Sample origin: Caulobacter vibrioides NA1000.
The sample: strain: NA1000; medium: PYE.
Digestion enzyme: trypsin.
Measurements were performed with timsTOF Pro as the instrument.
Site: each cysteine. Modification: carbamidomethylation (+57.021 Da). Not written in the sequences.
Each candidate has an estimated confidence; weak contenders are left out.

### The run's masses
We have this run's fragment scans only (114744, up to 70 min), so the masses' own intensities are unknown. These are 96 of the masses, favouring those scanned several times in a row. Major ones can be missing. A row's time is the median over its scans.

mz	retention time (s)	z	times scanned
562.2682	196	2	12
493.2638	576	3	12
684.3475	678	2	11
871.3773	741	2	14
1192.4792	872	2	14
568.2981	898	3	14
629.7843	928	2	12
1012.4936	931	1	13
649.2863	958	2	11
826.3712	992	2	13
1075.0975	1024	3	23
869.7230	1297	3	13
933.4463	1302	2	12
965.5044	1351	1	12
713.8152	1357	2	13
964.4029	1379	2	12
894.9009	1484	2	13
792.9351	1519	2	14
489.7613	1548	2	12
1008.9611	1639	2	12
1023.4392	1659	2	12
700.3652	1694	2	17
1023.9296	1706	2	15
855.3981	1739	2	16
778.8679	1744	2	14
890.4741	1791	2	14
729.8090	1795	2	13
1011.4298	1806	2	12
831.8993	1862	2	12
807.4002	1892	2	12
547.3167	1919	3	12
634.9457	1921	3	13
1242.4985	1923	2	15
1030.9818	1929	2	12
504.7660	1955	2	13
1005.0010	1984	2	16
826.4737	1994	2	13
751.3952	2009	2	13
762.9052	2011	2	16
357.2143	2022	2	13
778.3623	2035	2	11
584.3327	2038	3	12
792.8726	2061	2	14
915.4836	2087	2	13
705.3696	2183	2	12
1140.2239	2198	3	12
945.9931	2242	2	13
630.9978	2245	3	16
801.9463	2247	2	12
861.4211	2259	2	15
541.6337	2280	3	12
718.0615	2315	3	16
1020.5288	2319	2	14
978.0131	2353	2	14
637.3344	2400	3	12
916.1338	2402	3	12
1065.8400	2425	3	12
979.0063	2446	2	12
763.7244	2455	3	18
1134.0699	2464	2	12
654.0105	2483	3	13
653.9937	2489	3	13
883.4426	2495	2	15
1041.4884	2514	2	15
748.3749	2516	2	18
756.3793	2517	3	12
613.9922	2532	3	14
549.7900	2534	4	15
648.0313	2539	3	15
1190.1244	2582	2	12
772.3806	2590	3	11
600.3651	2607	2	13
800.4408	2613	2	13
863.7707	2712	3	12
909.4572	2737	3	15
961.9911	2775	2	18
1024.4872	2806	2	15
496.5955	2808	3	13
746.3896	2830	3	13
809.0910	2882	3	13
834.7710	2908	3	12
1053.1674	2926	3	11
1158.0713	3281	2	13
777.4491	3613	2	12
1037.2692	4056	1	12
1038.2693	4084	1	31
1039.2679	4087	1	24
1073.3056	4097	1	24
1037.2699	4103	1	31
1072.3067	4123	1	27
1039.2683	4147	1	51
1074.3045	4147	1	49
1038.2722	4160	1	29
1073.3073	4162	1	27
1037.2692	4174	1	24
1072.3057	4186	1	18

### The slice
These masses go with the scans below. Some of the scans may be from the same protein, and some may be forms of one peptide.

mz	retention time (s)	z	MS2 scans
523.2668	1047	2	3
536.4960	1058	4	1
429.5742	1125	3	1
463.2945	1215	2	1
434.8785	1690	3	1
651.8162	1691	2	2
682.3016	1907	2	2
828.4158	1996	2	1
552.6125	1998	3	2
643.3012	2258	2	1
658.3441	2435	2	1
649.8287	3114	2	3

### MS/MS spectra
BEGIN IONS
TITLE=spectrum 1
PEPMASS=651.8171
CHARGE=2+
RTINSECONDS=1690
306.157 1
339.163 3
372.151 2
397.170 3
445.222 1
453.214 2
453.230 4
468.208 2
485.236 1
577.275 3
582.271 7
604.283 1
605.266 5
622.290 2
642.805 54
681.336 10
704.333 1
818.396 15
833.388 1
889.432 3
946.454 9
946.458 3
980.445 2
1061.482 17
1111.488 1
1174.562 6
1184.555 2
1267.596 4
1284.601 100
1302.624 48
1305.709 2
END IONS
Candidates:
* QLDGAHVEFMR: 99%
Protein: Phospho-2-dehydro-3-deoxyheptonate aldolase (CCNA_02385, A0A0H3CBY3)
Peak identities: 306.157 [y(2)], 453.230 [y(3)], 582.271 [y(4)], 681.336 [y(5)], 818.396 [y(6)], 889.432 [y(7)], 445.222 [y(7)^2], 946.458 [y(8)], 1061.482 [y(9)], 1174.562 [y(10)], 485.236 [b(5)], 622.290 [b(6)], 339.163 [b(3)-H2O], 397.170 [b(4)-NH3], 468.208 [b(5)-NH3], 604.283 [b(6)-H2O], 605.266 [b(6)-NH3], 704.333 [b(7)-NH3], 833.388 [b(8)-NH3], 980.445 [b(9)-NH3], 1111.488 [b(10)-NH3], 642.805 [precursor-H2O^2], 1302.624 [precursor]

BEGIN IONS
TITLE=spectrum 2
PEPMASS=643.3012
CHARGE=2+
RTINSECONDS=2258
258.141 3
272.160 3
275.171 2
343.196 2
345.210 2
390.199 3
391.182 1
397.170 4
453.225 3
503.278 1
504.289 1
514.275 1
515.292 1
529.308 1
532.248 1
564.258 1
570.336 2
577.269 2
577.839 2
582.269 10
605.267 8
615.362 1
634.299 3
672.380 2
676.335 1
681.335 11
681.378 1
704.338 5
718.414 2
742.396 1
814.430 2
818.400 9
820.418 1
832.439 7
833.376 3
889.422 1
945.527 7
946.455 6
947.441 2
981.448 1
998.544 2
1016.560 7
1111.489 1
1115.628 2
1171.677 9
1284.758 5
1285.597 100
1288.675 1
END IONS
Against scan 1, the neutral mass is about 17.03 Da lighter. Shared peaks include scan 1's y(3), y(4), y(5), y(6), y(7) and y(8). Shifted by that mass: scan 1's b(6) to 605.267.
Candidates:
* [Gln->pyro-Glu]-QLDGAHVEFMR: 99%
Protein: Phospho-2-dehydro-3-deoxyheptonate aldolase (CCNA_02385, A0A0H3CBY3)
Peak identities: 453.225 [y(3)], 582.269 [y(4)], 681.335 [y(5)], 818.400 [y(6)], 889.422 [y(7)], 946.455 [y(8)], 397.170 [b(4)], 605.267 [b(6)], 704.338 [b(7)], 833.376 [b(8)], 1111.489 [b(10)], 564.258 [y(4)-H2O], 577.269 [a(6)], 634.299 [precursor-H2O^2], 1285.597 [precursor]

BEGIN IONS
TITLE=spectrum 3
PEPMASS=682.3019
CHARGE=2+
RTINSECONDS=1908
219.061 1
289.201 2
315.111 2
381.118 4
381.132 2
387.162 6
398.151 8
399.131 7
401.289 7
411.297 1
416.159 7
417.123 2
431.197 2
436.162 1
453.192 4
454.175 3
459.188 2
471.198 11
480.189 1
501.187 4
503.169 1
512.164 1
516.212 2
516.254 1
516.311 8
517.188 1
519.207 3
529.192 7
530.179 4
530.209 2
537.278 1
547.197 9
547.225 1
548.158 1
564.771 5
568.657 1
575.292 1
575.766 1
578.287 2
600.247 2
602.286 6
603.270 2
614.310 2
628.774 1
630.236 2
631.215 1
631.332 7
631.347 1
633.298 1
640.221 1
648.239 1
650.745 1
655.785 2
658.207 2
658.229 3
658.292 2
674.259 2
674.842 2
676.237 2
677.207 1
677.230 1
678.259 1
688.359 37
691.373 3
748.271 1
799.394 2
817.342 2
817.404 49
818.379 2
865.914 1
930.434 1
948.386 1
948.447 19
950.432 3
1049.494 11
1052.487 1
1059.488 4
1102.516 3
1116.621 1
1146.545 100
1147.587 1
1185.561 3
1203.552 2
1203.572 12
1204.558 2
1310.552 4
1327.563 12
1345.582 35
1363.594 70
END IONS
Candidates:
* CGPTMEGDDLLR: 99%
Protein: Phospho-2-dehydro-3-deoxyheptonate aldolase (CCNA_02385, A0A0H3CBY3)
Peak identities: 401.289 [y(3)], 516.311 [y(4)], 631.347 [y(5)], 688.359 [y(6)], 817.404 [y(7)], 948.447 [y(8)], 1049.494 [y(9)], 1146.545 [y(10)], 1203.572 [y(11)], 602.286 [y(11)^2], 315.111 [b(3)], 416.159 [b(4)], 547.197 [b(5)], 676.237 [b(6)], 614.310 [y(5)-NH3], 799.394 [y(7)-H2O], 930.434 [y(8)-H2O], 516.254 [y(9)-H2O^2], 564.771 [y(10)-H2O^2], 1185.561 [y(11)-H2O], 398.151 [b(4)-H2O], 529.192 [b(5)-H2O], 658.229 [b(6)-H2O], 519.207 [a(5)], 1363.594 [precursor], 417.123 [EGDD internal], 459.188 [PTME internal], 516.212 [PTMEG internal]

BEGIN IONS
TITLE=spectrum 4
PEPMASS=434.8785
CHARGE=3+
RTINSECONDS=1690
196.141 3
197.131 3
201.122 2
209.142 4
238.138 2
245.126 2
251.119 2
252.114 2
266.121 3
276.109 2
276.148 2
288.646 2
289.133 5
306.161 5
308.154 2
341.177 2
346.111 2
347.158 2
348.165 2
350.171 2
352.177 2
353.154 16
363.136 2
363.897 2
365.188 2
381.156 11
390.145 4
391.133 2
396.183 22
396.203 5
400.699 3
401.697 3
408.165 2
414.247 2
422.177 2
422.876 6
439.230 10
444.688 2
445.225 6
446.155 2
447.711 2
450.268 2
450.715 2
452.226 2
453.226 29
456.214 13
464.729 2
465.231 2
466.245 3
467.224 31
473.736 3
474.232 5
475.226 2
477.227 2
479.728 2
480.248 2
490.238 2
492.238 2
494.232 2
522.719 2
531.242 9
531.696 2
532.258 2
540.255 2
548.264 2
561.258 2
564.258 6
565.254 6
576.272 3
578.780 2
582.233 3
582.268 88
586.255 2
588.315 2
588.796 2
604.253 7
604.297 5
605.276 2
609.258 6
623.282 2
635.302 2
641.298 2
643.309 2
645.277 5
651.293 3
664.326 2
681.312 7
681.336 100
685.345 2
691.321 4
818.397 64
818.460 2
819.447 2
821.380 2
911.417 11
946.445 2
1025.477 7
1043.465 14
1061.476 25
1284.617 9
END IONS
The same neutral mass as scan 1, at another charge and at about the same time. Recurring here: that scan's y(2), y(3), y(4), y(5), y(6), y(7)^2, y(8) and y(9).
Candidates:
* QLDGAHVEFMR: 99%
Protein: Phospho-2-dehydro-3-deoxyheptonate aldolase (CCNA_02385, A0A0H3CBY3)
Peak identities: 306.161 [y(2)], 453.226 [y(3)], 582.268 [y(4)], 681.336 [y(5)], 341.177 [y(5)^2], 818.397 [y(6)], 445.225 [y(7)^2], 946.445 [y(8)], 473.736 [y(8)^2], 1061.476 [y(9)], 531.242 [y(9)^2], 289.133 [y(2)-NH3], 564.258 [y(4)-H2O], 400.699 [y(6)-H2O^2], 464.729 [y(8)-H2O^2], 1043.465 [y(9)-H2O], 578.780 [y(10)-H2O^2], 396.183 [b(4)-H2O], 467.224 [b(5)-H2O], 605.276 [b(6)-NH3], 352.177 [b(7)-H2O^2], 490.238 [b(9)-H2O^2], 465.231 [y(8)-H2O^2+i]

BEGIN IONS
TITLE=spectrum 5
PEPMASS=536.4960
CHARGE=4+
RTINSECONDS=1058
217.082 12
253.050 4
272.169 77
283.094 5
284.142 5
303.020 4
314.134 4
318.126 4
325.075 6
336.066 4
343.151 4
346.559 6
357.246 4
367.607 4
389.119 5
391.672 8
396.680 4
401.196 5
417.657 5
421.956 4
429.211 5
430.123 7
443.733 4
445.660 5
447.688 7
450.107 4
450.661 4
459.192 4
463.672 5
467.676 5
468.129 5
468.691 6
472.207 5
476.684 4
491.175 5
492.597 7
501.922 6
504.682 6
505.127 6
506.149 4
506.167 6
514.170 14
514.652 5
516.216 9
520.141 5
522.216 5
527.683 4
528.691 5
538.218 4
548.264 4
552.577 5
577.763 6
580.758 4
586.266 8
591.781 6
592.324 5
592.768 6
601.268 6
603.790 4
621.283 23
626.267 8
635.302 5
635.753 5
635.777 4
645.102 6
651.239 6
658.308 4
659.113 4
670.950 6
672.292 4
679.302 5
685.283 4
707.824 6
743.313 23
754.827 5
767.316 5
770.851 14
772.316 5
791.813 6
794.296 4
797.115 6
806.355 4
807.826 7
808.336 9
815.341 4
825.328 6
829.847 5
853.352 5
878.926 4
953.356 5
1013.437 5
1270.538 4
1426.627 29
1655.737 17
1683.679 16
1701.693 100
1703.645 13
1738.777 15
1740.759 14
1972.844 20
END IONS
Candidates:
* AVSETDLADRYHTHCDPR: 90%
Protein: Phospho-2-dehydro-3-deoxyheptonate aldolase (CCNA_02385, A0A0H3CBY3)
Peak identities: 272.169 [y(2)], 621.283 [y(9)^2], 770.851 [y(12)^2], 1655.737 [y(13)], 552.577 [y(13)^3], 472.207 [y(15)^4], 1972.844 [y(16)], 586.266 [b(15)^3], 767.316 [y(6)-H2O], 1738.777 [b(15)-H2O], 318.126 [SET internal], 514.170 [THCD internal]

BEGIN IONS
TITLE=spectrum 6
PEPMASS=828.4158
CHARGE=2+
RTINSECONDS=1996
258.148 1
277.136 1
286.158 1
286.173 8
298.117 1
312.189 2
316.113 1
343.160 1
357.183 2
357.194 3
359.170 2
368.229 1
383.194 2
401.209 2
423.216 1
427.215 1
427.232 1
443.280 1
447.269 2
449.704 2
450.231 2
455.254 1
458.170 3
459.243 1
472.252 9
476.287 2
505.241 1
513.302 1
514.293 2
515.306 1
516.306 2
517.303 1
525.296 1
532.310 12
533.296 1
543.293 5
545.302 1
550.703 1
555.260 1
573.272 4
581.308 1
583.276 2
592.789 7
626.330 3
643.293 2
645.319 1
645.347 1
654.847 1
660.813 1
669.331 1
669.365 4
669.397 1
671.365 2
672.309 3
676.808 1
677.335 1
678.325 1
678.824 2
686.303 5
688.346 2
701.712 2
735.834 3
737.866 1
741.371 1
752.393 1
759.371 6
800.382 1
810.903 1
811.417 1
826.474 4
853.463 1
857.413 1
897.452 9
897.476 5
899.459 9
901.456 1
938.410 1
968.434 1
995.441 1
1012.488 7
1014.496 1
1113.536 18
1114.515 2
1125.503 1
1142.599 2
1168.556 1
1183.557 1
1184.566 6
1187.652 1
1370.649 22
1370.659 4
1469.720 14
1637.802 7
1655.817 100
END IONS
Candidates:
* SVVWATDPMHGNTLK: 99%
Protein: Phospho-2-dehydro-3-deoxyheptonate aldolase (CCNA_02385, A0A0H3CBY3)
Peak identities: 532.310 [y(5)], 669.365 [y(6)], 897.452 [y(8)], 1012.488 [y(9)], 1113.536 [y(10)], 1184.566 [y(11)], 592.789 [y(11)^2], 1370.649 [y(12)], 1469.720 [y(13)], 286.173 [b(3)], 472.252 [b(4)], 543.293 [b(5)], 759.371 [b(7)], 514.293 [y(5)-H2O], 626.330 [b(6)-H2O], 741.371 [b(7)-H2O], 1655.817 [precursor], 357.194 [VWA internal], 359.170 [WAT internal]

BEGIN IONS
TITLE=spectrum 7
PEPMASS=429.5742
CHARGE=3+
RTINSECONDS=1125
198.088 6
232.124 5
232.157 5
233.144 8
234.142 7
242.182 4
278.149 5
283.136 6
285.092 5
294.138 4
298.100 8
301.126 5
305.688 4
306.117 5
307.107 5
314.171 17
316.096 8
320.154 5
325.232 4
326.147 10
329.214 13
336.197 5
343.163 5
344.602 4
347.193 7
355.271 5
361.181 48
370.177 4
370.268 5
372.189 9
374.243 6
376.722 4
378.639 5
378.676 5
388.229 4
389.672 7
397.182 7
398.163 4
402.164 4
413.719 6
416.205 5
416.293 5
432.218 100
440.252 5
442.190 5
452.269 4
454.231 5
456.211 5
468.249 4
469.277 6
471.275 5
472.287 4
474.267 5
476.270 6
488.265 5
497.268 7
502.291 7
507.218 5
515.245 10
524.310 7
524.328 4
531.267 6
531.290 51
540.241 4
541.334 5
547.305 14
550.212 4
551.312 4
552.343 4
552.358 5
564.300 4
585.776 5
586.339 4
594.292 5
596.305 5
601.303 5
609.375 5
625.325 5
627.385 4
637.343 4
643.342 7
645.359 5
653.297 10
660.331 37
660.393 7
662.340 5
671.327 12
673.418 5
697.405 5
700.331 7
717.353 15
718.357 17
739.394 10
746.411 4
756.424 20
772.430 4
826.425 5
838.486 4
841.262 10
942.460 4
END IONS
Candidates:
* LKSQLGEVAEGR: 99%
Protein: Phospho-2-dehydro-3-deoxyheptonate aldolase (CCNA_02385, A0A0H3CBY3)
Peak identities: 361.181 [y(3)], 432.218 [y(4)], 531.290 [y(5)], 660.331 [y(6)], 717.353 [y(7)], 242.182 [b(2)], 329.214 [b(3)], 627.385 [b(6)], 756.424 [b(7)], 700.331 [y(7)-NH3], 440.252 [b(4)-NH3], 552.358 [b(5)-H2O], 609.375 [b(6)-H2O], 739.394 [b(7)-NH3]

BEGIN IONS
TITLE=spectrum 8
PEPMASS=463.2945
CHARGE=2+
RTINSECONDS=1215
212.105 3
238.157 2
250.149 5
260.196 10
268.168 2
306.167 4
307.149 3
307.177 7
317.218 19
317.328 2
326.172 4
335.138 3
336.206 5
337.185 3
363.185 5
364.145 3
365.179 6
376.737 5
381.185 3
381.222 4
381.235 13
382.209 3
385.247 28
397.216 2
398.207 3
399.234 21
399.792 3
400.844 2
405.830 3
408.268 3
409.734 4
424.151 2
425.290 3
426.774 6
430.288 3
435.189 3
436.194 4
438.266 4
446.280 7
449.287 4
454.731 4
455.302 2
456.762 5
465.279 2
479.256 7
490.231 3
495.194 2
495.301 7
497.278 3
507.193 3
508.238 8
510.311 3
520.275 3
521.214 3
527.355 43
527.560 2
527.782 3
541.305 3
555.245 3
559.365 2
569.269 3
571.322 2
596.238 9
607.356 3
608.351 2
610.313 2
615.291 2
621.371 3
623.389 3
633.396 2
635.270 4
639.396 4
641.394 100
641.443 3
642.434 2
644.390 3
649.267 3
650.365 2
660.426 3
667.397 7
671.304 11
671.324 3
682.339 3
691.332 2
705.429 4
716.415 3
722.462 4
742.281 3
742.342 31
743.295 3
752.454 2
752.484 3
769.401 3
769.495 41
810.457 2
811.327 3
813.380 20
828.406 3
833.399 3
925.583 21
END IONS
Candidates:
* GVKNPIGLK: 99%
Protein: Phospho-2-dehydro-3-deoxyheptonate aldolase (CCNA_02385, A0A0H3CBY3)
Peak identities: 260.196 [y(2)], 317.218 [y(3)], 527.355 [y(5)], 641.394 [y(6)], 769.495 [y(7)], 385.247 [y(7)^2], 399.234 [b(4)], 752.454 [y(7)-NH3], 376.737 [y(7)-NH3^2], 268.168 [b(3)-NH3], 381.222 [b(4)-H2O], 382.209 [b(4)-NH3], 479.256 [b(5)-NH3], 381.235 [b(8)-H2O^2], 925.583 [precursor]
Probable co-eluting peptide: LAAYEMTK, 2+, precursor 463.74. Ions: 508.238 [y(4)], 671.304 [y(5)], 742.342 [y(6)], 813.380 [y(7)]

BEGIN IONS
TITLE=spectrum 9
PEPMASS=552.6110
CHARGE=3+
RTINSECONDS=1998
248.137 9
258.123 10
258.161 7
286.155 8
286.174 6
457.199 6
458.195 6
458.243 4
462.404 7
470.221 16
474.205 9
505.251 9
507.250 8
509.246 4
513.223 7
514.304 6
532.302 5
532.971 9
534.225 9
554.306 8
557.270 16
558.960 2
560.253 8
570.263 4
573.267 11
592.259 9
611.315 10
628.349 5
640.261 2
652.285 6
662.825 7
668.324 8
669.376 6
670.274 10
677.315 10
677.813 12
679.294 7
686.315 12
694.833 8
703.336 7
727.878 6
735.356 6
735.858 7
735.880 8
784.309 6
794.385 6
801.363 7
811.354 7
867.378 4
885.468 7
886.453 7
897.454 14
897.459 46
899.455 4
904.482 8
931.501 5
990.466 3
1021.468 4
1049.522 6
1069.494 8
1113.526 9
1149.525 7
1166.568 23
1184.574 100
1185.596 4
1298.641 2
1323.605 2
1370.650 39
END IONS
Same neutral mass as scan 6, in a different charge state and at about the same time. Shared peaks include that scan's b(3), y(5), y(6), y(8), y(10), y(11) and y(12).
Candidates:
* SVVWATDPMHGNTLK: 99%
Protein: Phospho-2-dehydro-3-deoxyheptonate aldolase (CCNA_02385, A0A0H3CBY3)
Peak identities: 532.302 [y(5)], 669.376 [y(6)], 897.459 [y(8)], 1113.526 [y(10)], 557.270 [y(10)^2], 1184.574 [y(11)], 1370.650 [y(12)], 735.356 [y(13)^2], 286.174 [b(3)], 514.304 [y(5)-H2O], 1166.568 [y(11)-H2O], 677.315 [y(12)-NH3^2], 258.123 [WA internal], 258.161 [VW-CO internal], 286.155 [VW internal], 677.813 [y(12)-NH3^2+i], 735.858 [y(13)^2+i]

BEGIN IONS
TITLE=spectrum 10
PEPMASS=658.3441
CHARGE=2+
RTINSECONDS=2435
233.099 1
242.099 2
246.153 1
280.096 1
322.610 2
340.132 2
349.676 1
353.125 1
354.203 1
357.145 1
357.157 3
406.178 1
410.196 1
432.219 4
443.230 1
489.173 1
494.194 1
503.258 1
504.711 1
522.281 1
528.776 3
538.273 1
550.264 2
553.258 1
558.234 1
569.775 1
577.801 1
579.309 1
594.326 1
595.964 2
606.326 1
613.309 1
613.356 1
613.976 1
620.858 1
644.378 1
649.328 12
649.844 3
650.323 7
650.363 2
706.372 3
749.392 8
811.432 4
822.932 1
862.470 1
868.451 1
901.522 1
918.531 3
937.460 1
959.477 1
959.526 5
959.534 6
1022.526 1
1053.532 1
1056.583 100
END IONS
Candidates:
* QMPPLVFAGEAR: 99%
Protein: Phospho-2-dehydro-3-deoxyheptonate aldolase (CCNA_02385, A0A0H3CBY3)
Peak identities: 246.153 [y(2)], 432.219 [y(4)], 503.258 [y(5)], 650.323 [y(6)], 749.392 [y(7)], 862.470 [y(8)], 959.534 [y(9)], 1056.583 [y(10)], 594.326 [y(11)^2], 357.157 [b(3)], 242.099 [b(2)-H2O], 340.132 [b(3)-NH3], 550.264 [b(5)-NH3], 649.328 [precursor-H2O^2], 649.844 [precursor-NH3^2]

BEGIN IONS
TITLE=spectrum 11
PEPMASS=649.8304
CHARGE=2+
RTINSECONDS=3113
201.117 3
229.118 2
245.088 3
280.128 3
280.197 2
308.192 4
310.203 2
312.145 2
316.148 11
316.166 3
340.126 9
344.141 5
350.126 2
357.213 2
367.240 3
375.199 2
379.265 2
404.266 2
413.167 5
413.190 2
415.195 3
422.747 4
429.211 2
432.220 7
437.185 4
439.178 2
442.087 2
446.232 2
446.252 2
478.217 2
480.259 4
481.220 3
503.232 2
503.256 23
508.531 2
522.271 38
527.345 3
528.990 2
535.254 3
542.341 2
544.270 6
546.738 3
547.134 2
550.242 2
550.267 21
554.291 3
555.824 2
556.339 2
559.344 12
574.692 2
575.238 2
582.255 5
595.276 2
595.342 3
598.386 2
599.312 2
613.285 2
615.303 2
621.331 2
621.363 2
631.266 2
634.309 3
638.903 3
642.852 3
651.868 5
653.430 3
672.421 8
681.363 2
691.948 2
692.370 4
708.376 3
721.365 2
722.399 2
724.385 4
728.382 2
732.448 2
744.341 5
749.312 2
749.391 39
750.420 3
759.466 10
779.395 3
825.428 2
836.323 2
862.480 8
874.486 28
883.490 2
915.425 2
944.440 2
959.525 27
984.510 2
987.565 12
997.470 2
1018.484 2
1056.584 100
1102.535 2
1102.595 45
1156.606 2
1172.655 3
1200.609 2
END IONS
Relative to scan 10, this peptide measures about 17.03 Da lighter. The peaks in common include that scan's y(4), y(5), y(7), y(8), y(9) and y(10). Moved by the same mass: that scan's b(3) to 340.126.
Candidates:
* [Gln->pyro-Glu]-QMPPLVFAGEAR: 99%
Protein: Phospho-2-dehydro-3-deoxyheptonate aldolase (CCNA_02385, A0A0H3CBY3)
Peak identities: 375.199 [y(3)], 432.220 [y(4)], 503.256 [y(5)], 749.391 [y(7)], 862.480 [y(8)], 959.525 [y(9)], 1056.584 [y(10)], 340.126 [b(3)], 437.185 [b(4)], 550.267 [b(5)], 415.195 [y(4)-NH3], 522.271 [a(5)]

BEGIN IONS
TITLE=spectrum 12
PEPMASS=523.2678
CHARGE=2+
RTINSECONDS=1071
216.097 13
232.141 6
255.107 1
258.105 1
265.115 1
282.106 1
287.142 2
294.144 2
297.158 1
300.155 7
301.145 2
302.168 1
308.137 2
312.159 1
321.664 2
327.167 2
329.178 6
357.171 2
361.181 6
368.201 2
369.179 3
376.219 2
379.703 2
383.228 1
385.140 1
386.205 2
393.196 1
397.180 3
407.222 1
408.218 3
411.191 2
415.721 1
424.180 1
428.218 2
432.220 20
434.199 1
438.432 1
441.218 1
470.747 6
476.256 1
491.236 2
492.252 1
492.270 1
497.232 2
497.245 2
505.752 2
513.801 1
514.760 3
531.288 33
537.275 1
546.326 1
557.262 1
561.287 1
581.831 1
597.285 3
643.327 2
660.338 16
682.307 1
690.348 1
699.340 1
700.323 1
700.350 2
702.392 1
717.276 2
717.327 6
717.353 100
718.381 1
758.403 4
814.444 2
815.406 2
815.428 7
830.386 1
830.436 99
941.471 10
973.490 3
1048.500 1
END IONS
Relative to scan 7, the neutral mass is about 241.18 Da lighter. Shared peaks include that scan's y(3), y(4), y(5), y(6) and y(7). Moved by the same mass: scan 7's b(6) to 386.205 (b(4) here).
Candidates:
* SQLGEVAEGR: 99%
Protein: Phospho-2-dehydro-3-deoxyheptonate aldolase (CCNA_02385, A0A0H3CBY3)
Peak identities: 232.141 [y(2)], 361.181 [y(3)], 432.220 [y(4)], 531.288 [y(5)], 660.338 [y(6)], 717.353 [y(7)], 830.436 [y(8)], 415.721 [y(8)^2], 216.097 [b(2)], 329.178 [b(3)], 386.205 [b(4)], 321.664 [y(6)-H2O^2], 699.340 [y(7)-H2O], 700.323 [y(7)-NH3], 941.471 [y(9)-NH3], 470.747 [y(9)-H2O^2], 312.159 [b(3)-NH3], 369.179 [b(4)-NH3], 497.232 [b(5)-H2O], 597.285 [b(6)-NH3], 514.760 [precursor-NH3^2], 300.155 [LGE internal]

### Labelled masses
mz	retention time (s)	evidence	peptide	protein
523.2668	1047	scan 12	SQLGEVAEGR	Phospho-2-dehydro-3-deoxyheptonate aldolase (A0A0H3CBY3)
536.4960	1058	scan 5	AVSETDLADRYHTHCDPR	Phospho-2-dehydro-3-deoxyheptonate aldolase (A0A0H3CBY3)
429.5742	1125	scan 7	LKSQLGEVAEGR	Phospho-2-dehydro-3-deoxyheptonate aldolase (A0A0H3CBY3)
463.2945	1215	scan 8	GVKNPIGLK	Phospho-2-dehydro-3-deoxyheptonate aldolase (A0A0H3CBY3)
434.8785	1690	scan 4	QLDGAHVEFMR	Phospho-2-dehydro-3-deoxyheptonate aldolase (A0A0H3CBY3)
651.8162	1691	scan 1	QLDGAHVEFMR	Phospho-2-dehydro-3-deoxyheptonate aldolase (A0A0H3CBY3)
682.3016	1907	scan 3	CGPTMEGDDLLR	Phospho-2-dehydro-3-deoxyheptonate aldolase (A0A0H3CBY3)
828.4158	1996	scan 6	SVVWATDPMHGNTLK	Phospho-2-dehydro-3-deoxyheptonate aldolase (A0A0H3CBY3)
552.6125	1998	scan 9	SVVWATDPMHGNTLK	Phospho-2-dehydro-3-deoxyheptonate aldolase (A0A0H3CBY3)
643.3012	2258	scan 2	[Gln->pyro-Glu]-QLDGAHVEFMR	Phospho-2-dehydro-3-deoxyheptonate aldolase (A0A0H3CBY3)
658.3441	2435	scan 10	QMPPLVFAGEAR	Phospho-2-dehydro-3-deoxyheptonate aldolase (A0A0H3CBY3)
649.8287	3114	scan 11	[Gln->pyro-Glu]-QMPPLVFAGEAR	Phospho-2-dehydro-3-deoxyheptonate aldolase (A0A0H3CBY3)

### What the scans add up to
- Scans 1, 2, 3, 4, 5, 6, 7, 8, 9, 10, 11 and 12: 8 peptides of Phospho-2-dehydro-3-deoxyheptonate aldolase (CCNA_02385, A0A0H3CBY3). These scans cover residues 37-48, 50-61, 273-304, 346-360 and 412-429 of its 459 residues.